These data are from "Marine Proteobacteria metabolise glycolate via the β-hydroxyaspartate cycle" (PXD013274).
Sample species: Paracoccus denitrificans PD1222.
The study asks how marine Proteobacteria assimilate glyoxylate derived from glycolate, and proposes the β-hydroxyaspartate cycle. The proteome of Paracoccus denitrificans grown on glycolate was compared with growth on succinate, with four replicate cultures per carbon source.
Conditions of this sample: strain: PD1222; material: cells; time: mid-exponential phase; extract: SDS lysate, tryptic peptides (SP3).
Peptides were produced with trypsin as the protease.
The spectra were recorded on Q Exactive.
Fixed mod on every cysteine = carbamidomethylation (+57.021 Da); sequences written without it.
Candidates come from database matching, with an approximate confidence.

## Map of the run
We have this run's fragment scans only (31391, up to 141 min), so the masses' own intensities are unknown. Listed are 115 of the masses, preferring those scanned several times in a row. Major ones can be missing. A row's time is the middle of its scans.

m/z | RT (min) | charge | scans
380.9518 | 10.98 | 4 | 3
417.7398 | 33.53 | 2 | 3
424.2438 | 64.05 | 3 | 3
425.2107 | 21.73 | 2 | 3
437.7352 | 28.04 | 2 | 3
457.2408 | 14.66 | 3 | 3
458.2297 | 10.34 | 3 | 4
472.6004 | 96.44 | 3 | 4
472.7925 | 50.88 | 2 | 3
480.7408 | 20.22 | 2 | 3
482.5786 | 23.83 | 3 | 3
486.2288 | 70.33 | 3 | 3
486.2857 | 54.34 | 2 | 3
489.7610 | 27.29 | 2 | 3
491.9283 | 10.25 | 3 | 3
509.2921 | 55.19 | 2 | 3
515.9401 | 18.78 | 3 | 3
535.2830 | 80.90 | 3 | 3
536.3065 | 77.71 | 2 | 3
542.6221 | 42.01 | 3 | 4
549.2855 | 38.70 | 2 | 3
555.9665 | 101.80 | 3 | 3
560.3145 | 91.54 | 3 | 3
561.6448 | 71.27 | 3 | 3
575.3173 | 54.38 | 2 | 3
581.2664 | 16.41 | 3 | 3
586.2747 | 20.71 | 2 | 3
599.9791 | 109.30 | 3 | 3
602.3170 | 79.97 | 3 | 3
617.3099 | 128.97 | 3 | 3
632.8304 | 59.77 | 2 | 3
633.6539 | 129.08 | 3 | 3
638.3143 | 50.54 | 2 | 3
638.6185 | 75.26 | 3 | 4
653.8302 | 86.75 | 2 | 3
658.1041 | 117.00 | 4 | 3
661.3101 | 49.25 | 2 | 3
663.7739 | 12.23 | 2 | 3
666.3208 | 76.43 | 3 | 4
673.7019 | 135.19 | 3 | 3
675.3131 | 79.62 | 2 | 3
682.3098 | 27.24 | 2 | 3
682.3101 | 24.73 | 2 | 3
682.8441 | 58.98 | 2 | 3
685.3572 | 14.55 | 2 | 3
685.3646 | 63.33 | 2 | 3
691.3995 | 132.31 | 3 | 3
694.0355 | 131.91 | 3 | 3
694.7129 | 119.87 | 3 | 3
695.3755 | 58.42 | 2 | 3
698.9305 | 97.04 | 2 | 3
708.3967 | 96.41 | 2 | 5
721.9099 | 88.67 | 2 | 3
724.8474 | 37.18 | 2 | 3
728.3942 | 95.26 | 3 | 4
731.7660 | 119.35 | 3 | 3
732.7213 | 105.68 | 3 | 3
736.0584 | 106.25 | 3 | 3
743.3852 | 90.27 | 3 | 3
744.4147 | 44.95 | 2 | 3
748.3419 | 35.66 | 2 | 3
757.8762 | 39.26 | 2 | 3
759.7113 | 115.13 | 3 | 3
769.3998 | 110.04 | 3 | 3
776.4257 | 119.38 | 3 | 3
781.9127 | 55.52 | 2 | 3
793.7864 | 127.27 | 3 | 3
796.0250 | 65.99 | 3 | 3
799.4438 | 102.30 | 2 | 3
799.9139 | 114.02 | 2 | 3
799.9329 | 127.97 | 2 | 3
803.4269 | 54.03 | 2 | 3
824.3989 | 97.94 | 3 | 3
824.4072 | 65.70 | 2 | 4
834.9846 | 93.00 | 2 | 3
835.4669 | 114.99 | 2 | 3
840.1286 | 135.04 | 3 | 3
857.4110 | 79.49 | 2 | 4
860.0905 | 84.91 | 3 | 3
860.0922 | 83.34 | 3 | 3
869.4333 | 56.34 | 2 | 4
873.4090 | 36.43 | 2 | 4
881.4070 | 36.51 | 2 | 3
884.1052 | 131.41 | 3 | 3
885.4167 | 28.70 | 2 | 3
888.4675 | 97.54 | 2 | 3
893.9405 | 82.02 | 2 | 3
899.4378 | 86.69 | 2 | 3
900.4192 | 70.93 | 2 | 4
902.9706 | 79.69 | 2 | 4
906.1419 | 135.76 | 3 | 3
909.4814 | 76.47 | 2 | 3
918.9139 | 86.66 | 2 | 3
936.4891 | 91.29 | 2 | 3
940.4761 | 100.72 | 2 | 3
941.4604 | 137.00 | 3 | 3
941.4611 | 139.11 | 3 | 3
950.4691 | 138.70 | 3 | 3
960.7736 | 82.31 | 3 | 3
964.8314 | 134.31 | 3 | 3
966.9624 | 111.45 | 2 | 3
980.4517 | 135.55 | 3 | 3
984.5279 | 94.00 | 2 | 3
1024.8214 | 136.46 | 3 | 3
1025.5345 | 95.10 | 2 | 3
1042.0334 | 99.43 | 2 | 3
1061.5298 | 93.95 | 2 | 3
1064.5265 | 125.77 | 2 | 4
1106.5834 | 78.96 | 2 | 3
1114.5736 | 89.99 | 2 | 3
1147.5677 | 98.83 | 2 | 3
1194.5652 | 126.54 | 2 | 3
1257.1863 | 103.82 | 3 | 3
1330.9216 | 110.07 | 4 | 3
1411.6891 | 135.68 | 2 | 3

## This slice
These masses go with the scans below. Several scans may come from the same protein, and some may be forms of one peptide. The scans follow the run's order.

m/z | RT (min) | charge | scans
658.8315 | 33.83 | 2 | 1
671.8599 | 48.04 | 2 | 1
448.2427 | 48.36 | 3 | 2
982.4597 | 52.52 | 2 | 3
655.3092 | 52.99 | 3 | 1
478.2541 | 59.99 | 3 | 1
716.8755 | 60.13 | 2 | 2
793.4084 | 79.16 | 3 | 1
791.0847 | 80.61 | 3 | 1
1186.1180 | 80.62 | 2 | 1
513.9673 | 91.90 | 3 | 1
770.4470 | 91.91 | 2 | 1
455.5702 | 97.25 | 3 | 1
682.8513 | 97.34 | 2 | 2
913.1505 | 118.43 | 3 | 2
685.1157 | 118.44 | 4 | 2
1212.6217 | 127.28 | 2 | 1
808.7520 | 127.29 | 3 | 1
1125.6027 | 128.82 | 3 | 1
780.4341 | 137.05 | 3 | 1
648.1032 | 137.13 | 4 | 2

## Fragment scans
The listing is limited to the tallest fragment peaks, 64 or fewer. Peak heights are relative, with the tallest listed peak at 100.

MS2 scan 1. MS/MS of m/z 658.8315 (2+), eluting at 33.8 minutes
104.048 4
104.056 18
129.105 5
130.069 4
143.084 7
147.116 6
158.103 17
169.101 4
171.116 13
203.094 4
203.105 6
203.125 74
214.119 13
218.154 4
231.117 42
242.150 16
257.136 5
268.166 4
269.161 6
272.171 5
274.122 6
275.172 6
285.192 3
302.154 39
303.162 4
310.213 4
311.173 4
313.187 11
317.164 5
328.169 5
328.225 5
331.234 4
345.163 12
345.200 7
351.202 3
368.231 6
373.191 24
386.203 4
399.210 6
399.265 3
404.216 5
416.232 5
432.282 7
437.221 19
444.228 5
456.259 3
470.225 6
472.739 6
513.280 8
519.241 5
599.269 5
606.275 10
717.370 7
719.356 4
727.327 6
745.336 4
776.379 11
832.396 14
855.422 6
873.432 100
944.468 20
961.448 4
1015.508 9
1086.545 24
Peak identities: 275.172: y2+; 404.216: y3+; 519.241: y4+; 606.275: y5+; 719.356: y6+; 776.379: y7+; 873.432: y8+; 437.221: y8++; 944.468: y9+; 472.739: y9++; 1015.508: y10+; 1086.545: y11+; 231.117: b2+; 302.154: b3+; 373.191: b4+; 444.228: b5+; 386.203: y3-H2O+; 855.422: y8-H2O+; 416.232: a5+; 214.119: internal-AAA; 242.150: internal-VAA; 268.166: internal-PGL; 311.173: internal-AAAP; 313.187: internal-VAAA; 470.225: internal-PGLSD; 599.269: internal-PGLSDE
First choice: MVAAAPGLSDEQK
Chance of being right: 0.99

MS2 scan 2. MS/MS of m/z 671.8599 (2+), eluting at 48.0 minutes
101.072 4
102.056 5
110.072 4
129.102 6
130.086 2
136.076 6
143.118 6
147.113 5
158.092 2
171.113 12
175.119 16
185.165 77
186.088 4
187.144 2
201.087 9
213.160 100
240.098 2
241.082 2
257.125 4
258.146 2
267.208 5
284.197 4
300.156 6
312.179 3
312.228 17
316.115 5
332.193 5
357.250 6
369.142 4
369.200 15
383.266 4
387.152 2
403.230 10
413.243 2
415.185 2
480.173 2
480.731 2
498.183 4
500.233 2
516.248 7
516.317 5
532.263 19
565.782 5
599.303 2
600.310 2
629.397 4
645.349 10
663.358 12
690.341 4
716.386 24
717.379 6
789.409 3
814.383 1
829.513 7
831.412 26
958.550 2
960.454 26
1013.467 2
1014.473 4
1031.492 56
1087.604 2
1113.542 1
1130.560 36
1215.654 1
Peak identities: 175.119: y1+; 312.179: y2+; 369.200: y3+; 532.263: y4+; 645.349: y5+; 716.386: y6+; 831.412: y7+; 960.454: y8+; 480.731: y8++; 1031.492: y9+; 516.248: y9++; 1130.560: y10+; 565.782: y10++; 213.160: b2+; 312.228: b3+; 383.266: b4+; 158.092: y1-NH3+; 814.383: y7-NH3+; 1014.473: y9-NH3+; 1113.542: y10-NH3+; 185.165: a2+; 143.118: internal-VA-CO; 171.113: internal-VA; 201.087: internal-AE; 284.197: internal-LVA; 300.156: internal-VAE; 316.115: internal-AED; 387.152: internal-AEDA; 413.243: internal-LVAE; 415.185: internal-VAED; 102.056: E immonium; 110.072: H immonium; 136.076: Y immonium
First choice: VLVAEDALYGHR
Chance of being right: 0.99

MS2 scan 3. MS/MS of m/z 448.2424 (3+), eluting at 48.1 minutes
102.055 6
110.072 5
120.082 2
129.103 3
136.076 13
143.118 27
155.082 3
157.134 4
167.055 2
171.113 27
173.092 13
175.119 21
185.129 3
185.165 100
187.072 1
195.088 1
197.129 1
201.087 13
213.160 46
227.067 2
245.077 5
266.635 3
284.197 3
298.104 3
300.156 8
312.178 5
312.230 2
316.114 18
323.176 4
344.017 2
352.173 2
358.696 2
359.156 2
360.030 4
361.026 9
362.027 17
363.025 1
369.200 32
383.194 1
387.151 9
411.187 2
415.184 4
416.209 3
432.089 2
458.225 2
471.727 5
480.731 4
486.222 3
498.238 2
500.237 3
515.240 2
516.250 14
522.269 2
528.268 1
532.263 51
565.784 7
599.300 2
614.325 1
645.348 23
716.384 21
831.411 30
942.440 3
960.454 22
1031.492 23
Same neutral mass as scan 2, at another charge and at about the same time. Recurring here: that scan's y5+, y6+, y7+, y8+, y8++, y9+, y9++ and y10++.
Peak identities: 175.119: y1+; 312.178: y2+; 369.200: y3+; 532.263: y4+; 266.635: y4++; 645.348: y5+; 323.176: y5++; 716.384: y6+; 358.696: y6++; 831.411: y7+; 416.209: y7++; 960.454: y8+; 480.731: y8++; 1031.492: y9+; 516.250: y9++; 565.784: y10++; 213.160: b2+; 312.230: b3+; 352.173: y3-NH3+; 515.240: y4-NH3+; 942.440: y8-H2O+; 471.727: y8-H2O++; 185.165: a2+; 143.118: internal-VA-CO; 157.134: internal-AL-CO; 171.113: internal-VA; 173.092: internal-AE-CO; 185.129: internal-AL; 187.072: internal-DA; 195.088: internal-GH; 201.087: internal-AE; 227.067: internal-ED-H2O; 245.077: internal-ED; 284.197: internal-LVA; 298.104: internal-AED-H2O; 300.156: internal-VAE; 316.114: internal-AED; 387.151: internal-AEDA; 415.184: internal-VAED; 102.055: E immonium; 110.072: H immonium; 136.076: Y immonium
First choice: VLVAEDALYGHR
Chance of being right: 0.99

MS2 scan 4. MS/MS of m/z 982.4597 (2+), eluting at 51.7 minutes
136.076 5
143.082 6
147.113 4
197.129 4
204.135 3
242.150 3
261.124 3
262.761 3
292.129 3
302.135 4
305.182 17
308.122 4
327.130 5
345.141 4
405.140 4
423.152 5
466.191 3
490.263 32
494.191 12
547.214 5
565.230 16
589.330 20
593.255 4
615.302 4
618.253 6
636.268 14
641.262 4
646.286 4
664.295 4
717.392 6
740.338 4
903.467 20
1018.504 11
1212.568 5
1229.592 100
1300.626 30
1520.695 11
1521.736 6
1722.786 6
Peak identities: 147.113: y1+; 204.135: y2+; 305.182: y3+; 490.263: y5+; 589.330: y6+; 717.392: y7+; 903.467: y8+; 1018.504: y9+; 1229.592: y11+; 615.302: y11++; 1300.626: y12+; 1722.786: y16+; 143.082: b2+; 242.150: b3+; 664.295: b7+; 1212.568: y11-NH3+; 646.286: b7-H2O+; 292.129: internal-GYA; 302.135: internal-VDS; 327.130: internal-PND; 423.152: internal-DSGY; 740.338: internal-PNDWQV; 136.076: Y immonium
First choice: AAVDSGYAPNDWQVGQTGK
Chance of being right: 0.99

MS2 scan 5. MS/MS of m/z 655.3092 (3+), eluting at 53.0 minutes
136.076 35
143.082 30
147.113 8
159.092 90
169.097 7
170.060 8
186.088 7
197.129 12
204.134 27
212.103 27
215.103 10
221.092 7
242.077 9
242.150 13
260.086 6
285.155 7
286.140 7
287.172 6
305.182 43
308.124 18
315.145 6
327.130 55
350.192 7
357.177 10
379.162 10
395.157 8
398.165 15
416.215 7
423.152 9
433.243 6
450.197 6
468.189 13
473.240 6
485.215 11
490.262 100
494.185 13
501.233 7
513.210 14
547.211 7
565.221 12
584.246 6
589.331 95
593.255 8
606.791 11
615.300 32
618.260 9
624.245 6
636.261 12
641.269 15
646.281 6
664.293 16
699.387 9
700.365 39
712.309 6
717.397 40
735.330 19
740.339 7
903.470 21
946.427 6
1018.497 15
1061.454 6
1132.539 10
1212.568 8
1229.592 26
The same neutral mass as scan 4, in a different charge state. Shared peaks include scan 4's y2+, y3+, y5+, y6+, y8+, y9+, y11+ and y11++.
Peak identities: 147.113: y1+; 204.134: y2+; 305.182: y3+; 433.243: y4+; 490.262: y5+; 589.331: y6+; 903.470: y8+; 1018.497: y9+; 1132.539: y10+; 1229.592: y11+; 615.300: y11++; 143.082: b2+; 242.150: b3+; 357.177: b4+; 501.233: b6+; 664.293: b7+; 735.330: b8+; 946.427: b10+; 1061.454: b11+; 287.172: y3-H2O+; 416.215: y4-NH3+; 473.240: y5-NH3+; 700.365: y7-NH3+; 350.192: y7-H2O++; 1212.568: y11-NH3+; 606.791: y11-NH3++; 646.281: b7-H2O+; 169.097: internal-AP; 186.088: internal-GQ; 212.103: internal-PN; 215.103: internal-VD; 221.092: internal-GY; 242.077: internal-DSG-H2O; 260.086: internal-DSG; 285.155: internal-QVG; 286.140: internal-AVD; 308.124: internal-SGY; 315.145: internal-WQ; 327.130: internal-PND; 379.162: internal-SGYA; 398.165: internal-APND; 423.152: internal-DSGY; 513.210: internal-PNDW; 641.269: internal-PNDWQ; 740.339: internal-PNDWQV; 136.076: Y immonium; 159.092: W immonium
First choice: AAVDSGYAPNDWQVGQTGK
Chance of being right: 0.99

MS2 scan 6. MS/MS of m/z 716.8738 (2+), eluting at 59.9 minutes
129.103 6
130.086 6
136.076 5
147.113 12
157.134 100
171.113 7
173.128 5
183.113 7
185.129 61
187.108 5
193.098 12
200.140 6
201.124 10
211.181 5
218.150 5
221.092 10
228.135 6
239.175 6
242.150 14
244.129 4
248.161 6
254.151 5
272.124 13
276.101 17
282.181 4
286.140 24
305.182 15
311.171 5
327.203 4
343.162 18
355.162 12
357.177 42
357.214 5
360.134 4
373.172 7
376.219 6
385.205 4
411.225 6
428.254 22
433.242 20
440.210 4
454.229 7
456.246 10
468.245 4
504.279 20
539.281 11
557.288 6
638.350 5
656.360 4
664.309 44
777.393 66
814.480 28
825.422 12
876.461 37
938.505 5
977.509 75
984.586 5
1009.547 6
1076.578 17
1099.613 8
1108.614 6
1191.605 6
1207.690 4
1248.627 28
Peak identities: 147.113: y1+; 218.150: y2+; 305.182: y3+; 376.219: y4+; 433.242: y5+; 504.279: y6+; 664.309: y7+; 777.393: y8+; 876.461: y9+; 977.509: y10+; 1076.578: y11+; 1191.605: y12+; 1248.627: y13+; 185.129: b2+; 242.150: b3+; 357.177: b4+; 456.246: b5+; 557.288: b6+; 656.360: b7+; 129.103: y1-H2O+; 130.086: y1-NH3+; 200.140: y2-H2O+; 201.124: y2-NH3+; 539.281: b6-H2O+; 638.350: b7-H2O+; 157.134: a2+; 428.254: a5+; 171.113: internal-LG; 272.124: internal-GDV; 286.140: internal-LGD; 360.134: internal-CAGA; 373.172: internal-GDVT
First choice: ALGDVTVLCAGASAK
Chance of being right: 0.99

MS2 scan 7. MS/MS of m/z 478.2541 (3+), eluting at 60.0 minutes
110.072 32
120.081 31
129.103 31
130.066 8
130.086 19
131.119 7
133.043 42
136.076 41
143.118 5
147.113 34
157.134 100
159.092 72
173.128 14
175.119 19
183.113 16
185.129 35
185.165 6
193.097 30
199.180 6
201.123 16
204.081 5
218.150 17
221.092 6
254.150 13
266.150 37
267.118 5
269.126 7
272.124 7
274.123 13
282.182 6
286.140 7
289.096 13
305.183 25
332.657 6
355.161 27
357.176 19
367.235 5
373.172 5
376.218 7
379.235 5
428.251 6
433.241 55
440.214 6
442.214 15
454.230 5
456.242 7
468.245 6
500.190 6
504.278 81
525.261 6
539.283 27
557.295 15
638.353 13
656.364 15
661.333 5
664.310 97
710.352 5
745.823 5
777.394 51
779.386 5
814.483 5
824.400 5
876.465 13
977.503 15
Same neutral mass as scan 6, in a different charge state and at about the same time. The peaks in common include that scan's y3+, y4+, y5+, y6+, y7+, y8+, y9+ and y10+.
Peak identities: 147.113: y1+; 218.150: y2+; 305.183: y3+; 376.218: y4+; 433.241: y5+; 504.278: y6+; 664.310: y7+; 332.657: y7++; 777.394: y8+; 876.465: y9+; 977.503: y10+; 185.129: b2+; 357.176: b4+; 456.242: b5+; 557.295: b6+; 656.364: b7+; 129.103: y1-H2O+; 130.086: y1-NH3+; 201.123: y2-NH3+; 539.283: b6-H2O+; 638.353: b7-H2O+; 157.134: a2+; 428.251: a5+; 272.124: internal-GDV; 274.123: internal-LC; 286.140: internal-LGD; 289.096: internal-CAG; 373.172: internal-GDVT; 133.043: C(cam) immonium
First choice: ALGDVTVLCAGASAK
Chance of being right: 0.99

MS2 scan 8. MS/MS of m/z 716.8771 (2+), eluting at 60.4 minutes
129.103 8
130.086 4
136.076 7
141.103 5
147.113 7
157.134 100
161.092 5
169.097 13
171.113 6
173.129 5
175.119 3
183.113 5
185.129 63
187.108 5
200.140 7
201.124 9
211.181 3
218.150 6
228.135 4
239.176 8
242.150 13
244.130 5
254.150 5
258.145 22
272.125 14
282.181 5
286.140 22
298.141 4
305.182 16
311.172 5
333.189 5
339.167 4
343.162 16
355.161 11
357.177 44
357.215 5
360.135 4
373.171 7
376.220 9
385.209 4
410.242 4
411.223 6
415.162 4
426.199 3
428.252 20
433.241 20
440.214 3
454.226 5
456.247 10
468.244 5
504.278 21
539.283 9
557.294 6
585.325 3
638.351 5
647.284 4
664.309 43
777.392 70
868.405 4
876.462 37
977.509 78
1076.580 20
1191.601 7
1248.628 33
Same neutral mass as scan 7, at another charge and at about the same time. Recurring here: scan 7's y3+, y4+, y5+, y6+, y7+, y8+, y9+ and y10+.
Peak identities: 147.113: y1+; 218.150: y2+; 305.182: y3+; 376.220: y4+; 433.241: y5+; 504.278: y6+; 664.309: y7+; 777.392: y8+; 876.462: y9+; 977.509: y10+; 1076.580: y11+; 1191.601: y12+; 1248.628: y13+; 185.129: b2+; 242.150: b3+; 357.177: b4+; 456.247: b5+; 557.294: b6+; 129.103: y1-H2O+; 130.086: y1-NH3+; 200.140: y2-H2O+; 201.124: y2-NH3+; 647.284: y7-NH3+; 339.167: b4-H2O+; 539.283: b6-H2O+; 638.351: b7-H2O+; 157.134: a2+; 428.252: a5+; 171.113: internal-LG; 272.125: internal-GDV; 286.140: internal-LGD; 360.135: internal-CAGA; 373.171: internal-GDVT; 385.209: internal-LGDV
First choice: ALGDVTVLCAGASAK
Chance of being right: 0.99

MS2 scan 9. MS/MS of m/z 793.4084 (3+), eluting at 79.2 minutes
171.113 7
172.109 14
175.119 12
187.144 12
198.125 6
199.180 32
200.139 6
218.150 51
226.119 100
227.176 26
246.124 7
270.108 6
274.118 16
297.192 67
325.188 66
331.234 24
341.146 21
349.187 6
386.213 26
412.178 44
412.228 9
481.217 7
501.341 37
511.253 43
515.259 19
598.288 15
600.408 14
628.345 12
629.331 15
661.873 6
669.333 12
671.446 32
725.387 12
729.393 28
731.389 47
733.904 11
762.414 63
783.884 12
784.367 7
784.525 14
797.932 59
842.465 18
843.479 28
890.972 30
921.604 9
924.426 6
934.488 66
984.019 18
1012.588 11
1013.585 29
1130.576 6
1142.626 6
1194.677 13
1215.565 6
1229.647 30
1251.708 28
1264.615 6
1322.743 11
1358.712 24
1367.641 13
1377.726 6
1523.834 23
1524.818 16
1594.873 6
Peak identities: 218.150: y2+; 331.234: y3+; 501.341: y5+; 600.408: y6+; 671.446: y7+; 784.525: y8+; 1194.677: y12+; 1251.708: y13+; 1322.743: y14+; 661.873: y14++; 733.904: y16++; 1523.834: y17+; 762.414: y17++; 1594.873: y18+; 797.932: y18++; 890.972: y19++; 934.488: y20++; 984.019: y21++; 731.389: y24+++; 341.146: b4+; 511.253: b6+; 598.288: b7+; 784.367: b8+; 200.139: y2-H2O+; 725.387: y16-NH3++; 171.113: internal-AV; 199.180: internal-LI-CO; 226.119: internal-PGA; 227.176: internal-LI; 246.124: internal-SW-CO; 270.108: internal-DPG; 274.118: internal-SW; 325.188: internal-PGAV
First choice: ADPGAVSWAGGSAGGTDHIAVGLIAK
Chance of being right: 0.99

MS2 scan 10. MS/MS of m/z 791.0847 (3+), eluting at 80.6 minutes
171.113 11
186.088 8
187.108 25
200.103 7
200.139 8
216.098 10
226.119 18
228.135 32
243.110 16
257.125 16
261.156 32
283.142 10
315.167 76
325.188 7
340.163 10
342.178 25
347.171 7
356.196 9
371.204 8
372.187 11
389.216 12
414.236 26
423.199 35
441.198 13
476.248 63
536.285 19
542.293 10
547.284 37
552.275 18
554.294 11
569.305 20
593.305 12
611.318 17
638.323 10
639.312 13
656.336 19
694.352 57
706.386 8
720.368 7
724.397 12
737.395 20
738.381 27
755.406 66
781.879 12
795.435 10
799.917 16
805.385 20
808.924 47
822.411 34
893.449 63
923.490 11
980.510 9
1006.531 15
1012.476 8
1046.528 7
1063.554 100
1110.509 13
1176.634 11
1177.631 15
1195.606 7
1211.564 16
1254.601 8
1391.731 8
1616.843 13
Peak identities: 261.156: y2+; 389.216: y3+; 476.248: y4+; 547.284: y5+; 694.352: y6+; 822.411: y7+; 893.449: y8+; 1006.531: y9+; 1063.554: y10+; 1176.634: y11+; 1391.731: y14+; 1616.843: y17+; 808.924: y17++; 187.108: b2+; 315.167: b3+; 414.236: b4+; 542.293: b5+; 656.336: b6+; 755.406: b7+; 980.510: b10+; 1195.606: b13+; 371.204: y3-H2O+; 372.187: y3-NH3+; 805.385: y7-NH3+; 1046.528: y10-NH3+; 799.917: y17-H2O++; 638.323: b6-H2O+; 639.312: b6-NH3+; 737.395: b7-H2O+; 738.381: b7-NH3+; 171.113: internal-IG; 186.088: internal-GAG; 200.103: internal-AQ; 200.139: internal-VQ-CO; 216.098: internal-SQ; 226.119: internal-PGA; 228.135: internal-VQ; 243.110: internal-QN; 283.142: internal-PGAG; 325.188: internal-VPGA; 340.163: internal-PGAGG; 342.178: internal-VQN; 347.171: internal-AQF; 356.196: internal-QVQ; 1177.631: y11+ isotope
First choice: SVQVQNVPGAGGTIGLAQFASQNK
Chance of being right: 0.99

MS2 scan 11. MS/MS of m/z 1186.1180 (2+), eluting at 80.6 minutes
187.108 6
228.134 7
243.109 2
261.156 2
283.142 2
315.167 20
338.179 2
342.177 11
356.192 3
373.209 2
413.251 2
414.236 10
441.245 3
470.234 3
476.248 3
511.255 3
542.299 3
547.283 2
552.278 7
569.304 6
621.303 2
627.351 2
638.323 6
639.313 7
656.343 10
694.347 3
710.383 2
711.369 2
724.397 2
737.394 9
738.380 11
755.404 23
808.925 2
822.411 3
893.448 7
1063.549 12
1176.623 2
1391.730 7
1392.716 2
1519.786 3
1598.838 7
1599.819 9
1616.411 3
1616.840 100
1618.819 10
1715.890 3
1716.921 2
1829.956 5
The same neutral mass as scan 10, at another charge and at about the same time. Shared peaks include scan 10's y5+, y6+, y7+, y8+, y10+, y14+, y17+ and y17++.
Peak identities: 261.156: y2+; 476.248: y4+; 547.283: y5+; 694.347: y6+; 822.411: y7+; 893.448: y8+; 1063.549: y10+; 1391.730: y14+; 1519.786: y16+; 1616.840: y17+; 808.925: y17++; 1715.890: y18+; 1829.956: y19+; 187.108: b2+; 315.167: b3+; 414.236: b4+; 542.299: b5+; 656.343: b6+; 755.404: b7+; 1598.838: y17-H2O+; 1599.819: y17-NH3+; 638.323: b6-H2O+; 639.313: b6-NH3+; 737.394: b7-H2O+; 738.380: b7-NH3+; 228.134: internal-VQ; 243.109: internal-QN; 283.142: internal-PGAG; 342.177: internal-VQN; 356.192: internal-QVQ; 441.245: internal-VQNV; 470.234: internal-QVQN
First choice: SVQVQNVPGAGGTIGLAQFASQNK
Chance of being right: 0.99

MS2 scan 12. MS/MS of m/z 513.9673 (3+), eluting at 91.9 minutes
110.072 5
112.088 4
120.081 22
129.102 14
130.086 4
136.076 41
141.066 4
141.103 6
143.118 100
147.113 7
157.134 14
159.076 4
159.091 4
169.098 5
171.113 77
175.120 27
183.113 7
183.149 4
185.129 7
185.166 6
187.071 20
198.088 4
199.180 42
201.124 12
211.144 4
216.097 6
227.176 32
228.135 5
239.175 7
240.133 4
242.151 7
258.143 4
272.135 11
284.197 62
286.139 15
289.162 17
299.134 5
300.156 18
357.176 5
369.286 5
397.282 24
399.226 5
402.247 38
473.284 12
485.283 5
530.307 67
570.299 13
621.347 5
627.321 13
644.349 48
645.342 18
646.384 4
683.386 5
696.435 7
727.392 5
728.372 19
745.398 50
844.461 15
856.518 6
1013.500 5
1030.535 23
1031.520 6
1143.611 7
Peak identities: 175.120: y1+; 289.162: y2+; 402.247: y3+; 473.284: y4+; 530.307: y5+; 644.349: y6+; 745.398: y7+; 844.461: y8+; 1030.535: y10+; 1143.611: y11+; 171.113: b2+; 284.197: b3+; 397.282: b4+; 696.435: b7+; 272.135: y2-NH3+; 627.321: y6-NH3+; 727.392: y7-H2O+; 728.372: y7-NH3+; 1013.500: y10-NH3+; 143.118: a2+; 369.286: a4+; 157.134: internal-AL-CO; 159.076: internal-GE-CO; 183.113: internal-VT-H2O; 185.129: internal-AL; 187.071: internal-GE; 198.088: internal-TN-H2O; 199.180: internal-LL-CO; 201.124: internal-VT; 216.097: internal-TN; 227.176: internal-LL; 228.135: internal-LN; 242.151: internal-GAL; 286.139: internal-GEV; 300.156: internal-LGE; 399.226: internal-LGEV; 112.088: R-NH3 immonium
First choice: AVLLLGEVTNGALNR
Chance of being right: 0.99

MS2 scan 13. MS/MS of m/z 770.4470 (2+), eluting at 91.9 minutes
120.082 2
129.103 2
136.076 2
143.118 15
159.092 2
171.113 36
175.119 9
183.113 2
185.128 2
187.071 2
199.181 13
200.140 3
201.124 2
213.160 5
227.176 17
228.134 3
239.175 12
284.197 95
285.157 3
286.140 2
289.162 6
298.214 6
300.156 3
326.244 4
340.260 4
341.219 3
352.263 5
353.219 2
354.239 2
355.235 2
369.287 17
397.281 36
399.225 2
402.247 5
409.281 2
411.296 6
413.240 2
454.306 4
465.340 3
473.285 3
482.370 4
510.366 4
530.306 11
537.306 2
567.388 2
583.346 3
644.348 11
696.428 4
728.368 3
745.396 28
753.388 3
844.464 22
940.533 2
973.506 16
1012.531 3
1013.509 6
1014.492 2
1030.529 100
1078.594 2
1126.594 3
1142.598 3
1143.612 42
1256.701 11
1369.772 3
The same neutral mass as scan 12, at another charge and at about the same time. Recurring here: that scan's y3+, y4+, y5+, y6+, y7+, y8+, y10+ and y11+.
Peak identities: 175.119: y1+; 289.162: y2+; 402.247: y3+; 473.285: y4+; 530.306: y5+; 644.348: y6+; 745.396: y7+; 844.464: y8+; 973.506: y9+; 1030.529: y10+; 1143.612: y11+; 1256.701: y12+; 1369.772: y13+; 171.113: b2+; 284.197: b3+; 397.281: b4+; 510.366: b5+; 567.388: b6+; 696.428: b7+; 728.368: y7-NH3+; 1013.509: y10-NH3+; 1126.594: y11-NH3+; 143.118: a2+; 369.287: a4+; 482.370: a5+; 183.113: internal-VT-H2O; 185.128: internal-AL; 187.071: internal-GE; 199.181: internal-LL-CO; 200.140: internal-LN-CO; 201.124: internal-VT; 213.160: internal-VL; 227.176: internal-LL; 228.134: internal-LN; 286.140: internal-GEV; 300.156: internal-LGE; 326.244: internal-VLL; 340.260: internal-LLL; 399.225: internal-LGEV; 413.240: internal-LLGE
First choice: AVLLLGEVTNGALNR
Chance of being right: 0.99

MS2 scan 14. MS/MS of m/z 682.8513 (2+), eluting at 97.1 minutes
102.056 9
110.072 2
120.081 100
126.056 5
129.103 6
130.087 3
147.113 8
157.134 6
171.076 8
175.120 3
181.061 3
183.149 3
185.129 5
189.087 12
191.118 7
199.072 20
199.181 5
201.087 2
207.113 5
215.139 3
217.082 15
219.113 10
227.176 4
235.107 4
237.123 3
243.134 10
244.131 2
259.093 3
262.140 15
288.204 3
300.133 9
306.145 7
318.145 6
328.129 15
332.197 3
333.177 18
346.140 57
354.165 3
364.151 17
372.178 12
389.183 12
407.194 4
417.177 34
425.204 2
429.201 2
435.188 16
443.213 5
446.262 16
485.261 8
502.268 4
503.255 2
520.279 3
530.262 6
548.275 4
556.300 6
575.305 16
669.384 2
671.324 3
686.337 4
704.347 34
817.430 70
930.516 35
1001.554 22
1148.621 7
Peak identities: 147.113: y1+; 262.140: y2+; 333.177: y3+; 446.262: y4+; 575.305: y5+; 704.347: y6+; 817.430: y7+; 930.516: y8+; 1001.554: y9+; 1148.621: y10+; 217.082: b2+; 364.151: b3+; 435.188: b4+; 548.275: b5+; 129.103: y1-H2O+; 130.087: y1-NH3+; 244.131: y2-H2O+; 686.337: y6-H2O+; 199.072: b2-H2O+; 346.140: b3-H2O+; 417.177: b4-H2O+; 530.262: b5-H2O+; 102.056: a1+; 189.087: a2+; 407.194: a4+; 520.279: a5+; 157.134: internal-AI-CO; 185.129: internal-AI; 191.118: internal-FA-CO; 199.181: internal-II-CO; 207.113: internal-SF-CO; 215.139: internal-IE-CO; 219.113: internal-FA; 227.176: internal-II; 235.107: internal-SF; 243.134: internal-IE; 259.093: internal-EE; 306.145: internal-SFA; 332.197: internal-FAI; 354.165: internal-IEE-H2O; 372.178: internal-IEE; 429.201: internal-ELAD; 443.213: internal-EELA; 485.261: internal-IIEE; 120.081: F immonium
First choice: ESFAIIEELADK
Chance of being right: 0.99

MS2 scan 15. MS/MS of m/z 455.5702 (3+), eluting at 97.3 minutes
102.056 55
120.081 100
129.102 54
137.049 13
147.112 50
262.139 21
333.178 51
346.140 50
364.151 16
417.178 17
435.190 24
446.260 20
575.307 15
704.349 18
The same neutral mass as scan 14, at another charge and at about the same time. Recurring here: scan 14's b3+, b4+, y1+, y2+, y3+, y4+, y5+ and y6+.
Peak identities: 147.112: y1+; 262.139: y2+; 333.178: y3+; 446.260: y4+; 575.307: y5+; 704.349: y6+; 364.151: b3+; 435.190: b4+; 129.102: y1-H2O+; 346.140: b3-H2O+; 417.178: b4-H2O+; 102.056: a1+; 120.081: F immonium
First choice: ESFAIIEELADK
Chance of being right: 0.99

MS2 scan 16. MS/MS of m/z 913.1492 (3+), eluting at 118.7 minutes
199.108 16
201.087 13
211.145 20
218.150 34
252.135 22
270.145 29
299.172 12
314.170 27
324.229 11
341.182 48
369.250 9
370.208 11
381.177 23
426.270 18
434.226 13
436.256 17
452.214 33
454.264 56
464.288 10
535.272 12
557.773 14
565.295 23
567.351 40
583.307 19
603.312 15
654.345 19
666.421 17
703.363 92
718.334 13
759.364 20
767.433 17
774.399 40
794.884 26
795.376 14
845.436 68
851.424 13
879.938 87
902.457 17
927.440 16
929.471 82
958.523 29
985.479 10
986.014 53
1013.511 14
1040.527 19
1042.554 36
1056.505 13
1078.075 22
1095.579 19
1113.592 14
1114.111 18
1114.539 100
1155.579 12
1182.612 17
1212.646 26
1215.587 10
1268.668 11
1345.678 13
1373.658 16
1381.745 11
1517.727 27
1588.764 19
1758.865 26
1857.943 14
Peak identities: 218.150: y2+; 434.226: y4+; 535.272: y5+; 703.363: y7+; 774.399: y8+; 845.436: y9+; 958.523: y10+; 1095.579: y11+; 1182.612: y12+; 1345.678: y13+; 1517.727: y15+; 759.364: y15++; 1588.764: y16+; 794.884: y16++; 851.424: y17++; 1758.865: y18+; 879.938: y18++; 1857.943: y19+; 929.471: y19++; 986.014: y20++; 1042.554: y21++; 1078.075: y22++; 1113.592: y23++; 1212.646: y25++; 314.170: b3+; 583.307: b6+; 654.345: b7+; 767.433: b8+; 565.295: b6-H2O+; 199.108: internal-PT; 201.087: internal-AE; 252.135: internal-PTA-H2O; 270.145: internal-PTA; 299.172: internal-GLAG; 341.182: internal-PTAA; 369.250: internal-AALI; 454.264: internal-PTAAL; 567.351: internal-PTAALI
First choice: LAEPTAALIVGLAGDYSHIAAPATTDAK
Chance of being right: 0.99

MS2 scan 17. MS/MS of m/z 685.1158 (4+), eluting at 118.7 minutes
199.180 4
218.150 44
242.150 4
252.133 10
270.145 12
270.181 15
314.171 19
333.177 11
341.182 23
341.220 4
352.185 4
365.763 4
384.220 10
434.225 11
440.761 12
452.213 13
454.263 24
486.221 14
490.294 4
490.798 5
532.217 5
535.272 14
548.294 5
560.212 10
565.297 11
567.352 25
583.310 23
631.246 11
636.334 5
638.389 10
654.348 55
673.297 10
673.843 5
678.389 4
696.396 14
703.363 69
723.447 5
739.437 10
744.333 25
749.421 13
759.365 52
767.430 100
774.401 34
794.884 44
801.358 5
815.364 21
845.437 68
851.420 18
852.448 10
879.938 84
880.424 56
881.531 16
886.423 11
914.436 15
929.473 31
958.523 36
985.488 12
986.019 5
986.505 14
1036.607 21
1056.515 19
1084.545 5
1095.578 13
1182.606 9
Same neutral mass as scan 16, in a different charge state and at about the same time. The peaks in common include that scan's y11+, y12+, y15++, y16++, y17++, y18++, y19++ and y20++.
Peak identities: 218.150: y2+; 333.177: y3+; 434.225: y4+; 535.272: y5+; 703.363: y7+; 352.185: y7++; 774.401: y8+; 845.437: y9+; 958.523: y10+; 1095.578: y11+; 548.294: y11++; 1182.606: y12+; 759.365: y15++; 794.884: y16++; 851.420: y17++; 879.938: y18++; 929.473: y19++; 986.019: y20++; 314.171: b3+; 583.310: b6+; 654.348: b7+; 767.430: b8+; 1036.607: b11+; 565.297: b6-H2O+; 636.334: b7-H2O+; 749.421: b8-H2O+; 739.437: a8+; 242.150: internal-GLA; 252.133: internal-PTA-H2O; 270.145: internal-PTA; 270.181: internal-IVG; 341.182: internal-PTAA; 341.220: internal-VGLA; 454.263: internal-PTAAL; 486.221: internal-PATTD; 567.352: internal-PTAALI
First choice: LAEPTAALIVGLAGDYSHIAAPATTDAK
Chance of being right: 0.99

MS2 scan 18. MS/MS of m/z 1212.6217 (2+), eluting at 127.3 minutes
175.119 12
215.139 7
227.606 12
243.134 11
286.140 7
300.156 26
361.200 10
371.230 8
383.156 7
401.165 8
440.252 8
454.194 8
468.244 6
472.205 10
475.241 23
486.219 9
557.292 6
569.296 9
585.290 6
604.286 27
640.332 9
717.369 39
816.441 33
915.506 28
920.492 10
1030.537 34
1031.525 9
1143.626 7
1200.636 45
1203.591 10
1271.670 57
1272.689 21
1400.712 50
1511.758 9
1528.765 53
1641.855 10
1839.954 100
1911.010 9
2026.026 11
Peak identities: 175.119: y1+; 361.200: y2+; 475.241: y3+; 604.286: y4+; 717.369: y5+; 816.441: y6+; 915.506: y7+; 1030.537: y8+; 1143.626: y9+; 1200.636: y10+; 1271.670: y11+; 1400.712: y12+; 1528.765: y13+; 1641.855: y14+; 1839.954: y16+; 920.492: y16++; 1911.010: y17+; 2026.026: y18+; 243.134: b2+; 300.156: b3+; 585.290: b6+; 1511.758: y13-NH3+; 215.139: a2+; 557.292: a6+; 286.140: internal-EGV; 401.165: internal-EGVD; 440.252: internal-PTLQ; 569.296: internal-PTLQE; 640.332: internal-PTLQEA
First choice: LEGVDAPTLQEAGLDVVLENWR
Chance of being right: 0.99

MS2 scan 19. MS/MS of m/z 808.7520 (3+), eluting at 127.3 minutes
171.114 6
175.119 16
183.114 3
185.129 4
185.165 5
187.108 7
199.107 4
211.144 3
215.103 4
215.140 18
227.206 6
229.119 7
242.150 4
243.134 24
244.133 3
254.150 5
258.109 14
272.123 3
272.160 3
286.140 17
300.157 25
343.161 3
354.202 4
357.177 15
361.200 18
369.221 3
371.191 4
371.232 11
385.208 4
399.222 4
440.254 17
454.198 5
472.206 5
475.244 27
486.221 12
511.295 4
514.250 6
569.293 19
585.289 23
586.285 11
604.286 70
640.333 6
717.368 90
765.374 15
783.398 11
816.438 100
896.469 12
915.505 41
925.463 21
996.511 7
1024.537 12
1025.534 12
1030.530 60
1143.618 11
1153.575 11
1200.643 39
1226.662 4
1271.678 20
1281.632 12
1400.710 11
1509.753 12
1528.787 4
The same neutral mass as scan 18, at another charge and at about the same time. Recurring here: that scan's y6+, y7+, y8+, y9+, y10+, y11+, y12+ and y13+.
Peak identities: 175.119: y1+; 361.200: y2+; 475.244: y3+; 604.286: y4+; 717.368: y5+; 816.438: y6+; 915.505: y7+; 1030.530: y8+; 1143.618: y9+; 1200.643: y10+; 1271.678: y11+; 1400.710: y12+; 1528.787: y13+; 243.134: b2+; 300.157: b3+; 399.222: b4+; 514.250: b5+; 585.289: b6+; 783.398: b8+; 896.469: b9+; 1024.537: b10+; 1153.575: b11+; 1281.632: b13+; 1509.753: b15+; 586.285: y4-H2O+; 765.374: b8-H2O+; 215.140: a2+; 272.160: a3+; 371.232: a4+; 171.114: internal-GL; 187.108: internal-VD-CO; 199.107: internal-PT; 215.103: internal-VD; 229.119: internal-LD; 242.150: internal-LQ; 258.109: internal-QE; 272.123: internal-GVD; 286.140: internal-EGV; 343.161: internal-GVDA; 357.177: internal-LEN; 371.191: internal-LQE; 385.208: internal-GLDV; 440.254: internal-PTLQ; 569.293: internal-PTLQE; 640.333: internal-PTLQEA; 1025.534: b10+ isotope
First choice: LEGVDAPTLQEAGLDVVLENWR
Chance of being right: 0.99

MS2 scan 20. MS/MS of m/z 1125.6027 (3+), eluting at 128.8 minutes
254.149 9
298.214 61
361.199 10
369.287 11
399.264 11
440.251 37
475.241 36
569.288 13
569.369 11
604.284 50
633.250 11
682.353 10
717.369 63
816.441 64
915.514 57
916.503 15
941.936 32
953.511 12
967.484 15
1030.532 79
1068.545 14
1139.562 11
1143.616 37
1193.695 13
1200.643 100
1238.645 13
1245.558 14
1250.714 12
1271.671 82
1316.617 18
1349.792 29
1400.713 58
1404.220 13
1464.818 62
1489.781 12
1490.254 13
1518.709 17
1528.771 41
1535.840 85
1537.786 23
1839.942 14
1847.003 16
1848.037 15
Compared with scan 19, this peptide measures about 950.55 Da heavier. Shared peaks include scan 19's y6+, y7+, y8+, y9+, y10+, y11+, y12+ and y13+. Moved by the same mass: scan 19's b2+ to 1193.695 (b11+ here), b3+ to 1250.714 (b12+ here), b4+ to 1349.792 (b13+ here), b5+ to 1464.818 (b14+ here), b6+ to 1535.840 (b15+ here).
Peak identities: 361.199: y2+; 475.241: y3+; 604.284: y4+; 717.369: y5+; 816.441: y6+; 915.514: y7+; 1030.532: y8+; 1143.616: y9+; 1200.643: y10+; 1271.671: y11+; 1400.713: y12+; 1528.771: y13+; 1839.942: y16+; 1489.781: y27++; 298.214: b3+; 569.369: b6+; 1193.695: b11+; 1250.714: b12+; 1349.792: b13+; 1464.818: b14+; 1535.840: b15+; 1847.003: b18+; 440.251: internal-PTLQ; 682.353: internal-PERLEG
First choice: LLAVTAPERLEGVDAPTLQEAGLDVVLENWR
Chance of being right: 0.99

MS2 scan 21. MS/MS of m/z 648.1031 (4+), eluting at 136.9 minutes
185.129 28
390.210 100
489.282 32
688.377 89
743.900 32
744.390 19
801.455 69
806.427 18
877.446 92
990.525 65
Peak identities: 390.210: y4+; 489.282: y5+; 688.377: y8+; 801.455: y9+; 743.900: y15++; 877.446: b9+; 990.525: b10+; 185.129: internal-AI
First choice: GLGSKESFAIIEELADKLGAAVGASR
Chance of being right: 0.90

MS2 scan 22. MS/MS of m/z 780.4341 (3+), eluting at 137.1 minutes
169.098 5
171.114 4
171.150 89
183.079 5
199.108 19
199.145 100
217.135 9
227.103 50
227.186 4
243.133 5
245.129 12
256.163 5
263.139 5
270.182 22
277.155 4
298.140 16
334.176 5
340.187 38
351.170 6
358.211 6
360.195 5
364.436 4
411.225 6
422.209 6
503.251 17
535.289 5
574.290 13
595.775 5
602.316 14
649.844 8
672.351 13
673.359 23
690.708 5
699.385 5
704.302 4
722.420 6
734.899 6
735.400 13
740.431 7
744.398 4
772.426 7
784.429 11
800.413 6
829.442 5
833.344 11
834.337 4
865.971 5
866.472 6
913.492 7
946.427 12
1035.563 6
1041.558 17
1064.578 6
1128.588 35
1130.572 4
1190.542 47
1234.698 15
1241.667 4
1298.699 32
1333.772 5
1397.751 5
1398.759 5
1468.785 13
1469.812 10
Peak identities: 351.170: y3+; 422.209: y4+; 535.289: y5+; 672.351: y6+; 800.413: y7+; 913.492: y8+; 1041.558: y10+; 1128.588: y11+; 1241.667: y12+; 1298.699: y13+; 649.844: y13++; 1397.751: y14+; 699.385: y14++; 1468.785: y15+; 734.899: y15++; 784.429: y16++; 865.971: y17++; 1035.563: y20++; 690.708: y20+++; 199.145: b2+; 270.182: b3+; 772.426: b7+; 358.211: y4-CH4SO+; 1234.698: y13-CH4SO+; 171.150: a2+; 169.098: internal-AP; 171.114: internal-VA; 199.108: internal-PE-CO; 227.103: internal-PE; 243.133: internal-EL; 263.139: internal-YV; 277.155: internal-LY; 298.140: internal-APE; 334.176: internal-YVA; 340.187: internal-PEL; 411.225: internal-APEL; 503.251: internal-PELY; 602.316: internal-PELYV; 673.359: internal-PELYVA; 866.472: y17++ isotope; 1398.759: y14+ isotope
First choice: VVAPELYVAVGISGAIQHLAGM[Oxidation]K
Chance of being right: 0.99

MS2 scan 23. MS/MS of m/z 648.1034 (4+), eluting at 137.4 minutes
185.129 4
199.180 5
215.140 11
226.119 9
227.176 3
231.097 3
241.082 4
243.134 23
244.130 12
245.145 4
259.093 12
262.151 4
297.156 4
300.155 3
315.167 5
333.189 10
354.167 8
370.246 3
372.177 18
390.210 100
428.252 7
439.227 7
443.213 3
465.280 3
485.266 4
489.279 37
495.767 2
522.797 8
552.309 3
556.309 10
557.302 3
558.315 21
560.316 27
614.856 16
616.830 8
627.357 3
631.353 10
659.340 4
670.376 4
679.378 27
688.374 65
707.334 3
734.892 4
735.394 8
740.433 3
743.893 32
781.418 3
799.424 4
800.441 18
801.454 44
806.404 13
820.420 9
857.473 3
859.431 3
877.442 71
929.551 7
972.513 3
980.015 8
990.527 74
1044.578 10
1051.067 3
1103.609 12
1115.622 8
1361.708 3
The same precursor as scan 21. Shared peaks include that scan's b9+, b10+, y4+, y5+, y8+, y9+ and y15++.
Peak identities: 262.151: y2+; 333.189: y3+; 390.210: y4+; 489.279: y5+; 245.145: y5++; 560.316: y6+; 631.353: y7+; 688.374: y8+; 801.454: y9+; 929.551: y10+; 465.280: y10++; 1044.578: y11+; 522.797: y11++; 1115.622: y12+; 558.315: y12++; 614.856: y13++; 679.378: y14++; 743.893: y15++; 800.441: y16++; 315.167: b4+; 659.340: b7+; 806.404: b8+; 877.442: b9+; 439.227: b9++; 990.527: b10+; 495.767: b10++; 1103.609: b11+; 552.309: b11++; 616.830: b12++; 1361.708: b13+; 980.015: b19++; 1051.067: b21++; 734.892: y15-H2O++; 735.394: y15-NH3++; 297.156: b4-H2O+; 859.431: b9-H2O+; 972.513: b10-H2O+; 185.129: internal-AI; 199.180: internal-II-CO; 215.140: internal-IE-CO; 227.176: internal-II; 231.097: internal-EE-CO; 241.082: internal-EE-H2O; 243.134: internal-IE; 244.130: internal-DK; 259.093: internal-EE; 300.155: internal-LAD; 354.167: internal-IEE-H2O; 370.246: internal-KLGA; 372.177: internal-IEE; 428.252: internal-LADK; 443.213: internal-EELA
First choice: GLGSKESFAIIEELADKLGAAVGASR
Chance of being right: 0.99

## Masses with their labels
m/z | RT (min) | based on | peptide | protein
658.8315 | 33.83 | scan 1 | MVAAAPGLSDEQK | Uncharacterized protein UPF0065 (A1AYS8)
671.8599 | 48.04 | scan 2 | VLVAEDALYGHR | etfA
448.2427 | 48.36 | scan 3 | VLVAEDALYGHR | etfA
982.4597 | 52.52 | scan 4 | AAVDSGYAPNDWQVGQTGK | etfA
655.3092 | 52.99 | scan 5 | AAVDSGYAPNDWQVGQTGK | etfA
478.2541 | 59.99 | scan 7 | ALGDVTVLCAGASAK | etfA
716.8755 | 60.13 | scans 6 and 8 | ALGDVTVLCAGASAK | etfA
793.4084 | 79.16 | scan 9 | ADPGAVSWAGGSAGGTDHIAVGLIAK | Uncharacterized protein UPF0065 (A1AYS8)
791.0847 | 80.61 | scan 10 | SVQVQNVPGAGGTIGLAQFASQNK | Uncharacterized protein UPF0065 (A1AYS8)
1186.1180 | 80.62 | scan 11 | SVQVQNVPGAGGTIGLAQFASQNK | Uncharacterized protein UPF0065 (A1AYS8)
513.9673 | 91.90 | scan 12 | AVLLLGEVTNGALNR | etfA
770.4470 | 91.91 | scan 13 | AVLLLGEVTNGALNR | etfA
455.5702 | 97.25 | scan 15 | ESFAIIEELADK | etfA
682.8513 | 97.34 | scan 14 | ESFAIIEELADK | etfA
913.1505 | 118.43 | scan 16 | LAEPTAALIVGLAGDYSHIAAPATTDAK | etfA
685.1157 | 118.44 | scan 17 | LAEPTAALIVGLAGDYSHIAAPATTDAK | etfA
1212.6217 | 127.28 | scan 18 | LEGVDAPTLQEAGLDVVLENWR | Uncharacterized protein UPF0065 (A1AYS8)
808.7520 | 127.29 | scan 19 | LEGVDAPTLQEAGLDVVLENWR | Uncharacterized protein UPF0065 (A1AYS8)
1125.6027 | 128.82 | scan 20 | LLAVTAPERLEGVDAPTLQEAGLDVVLENWR | Uncharacterized protein UPF0065 (A1AYS8)
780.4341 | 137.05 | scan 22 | VVAPELYVAVGISGAIQHLAGM[Oxidation]K | etfA
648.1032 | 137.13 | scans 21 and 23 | GLGSKESFAIIEELADKLGAAVGASR | etfA

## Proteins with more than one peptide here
- Scans 1, 9, 10, 11, 18, 19 and 20: 5 peptides of Uncharacterized protein UPF0065 (Pden_0308, A1AYS8). These scans cover residues 53-76, 138-163 and 213-256 of its 313 residues.
- Scans 2, 3, 4, 5, 6, 7, 8, 12, 13, 14, 15, 16, 17, 21, 22 and 23: 8 peptides of Electron transfer flavoprotein subunit alpha (etfA, P38974). These scans cover residues 2-16, 28-42, 57-96 and 202-269 of its 308 residues.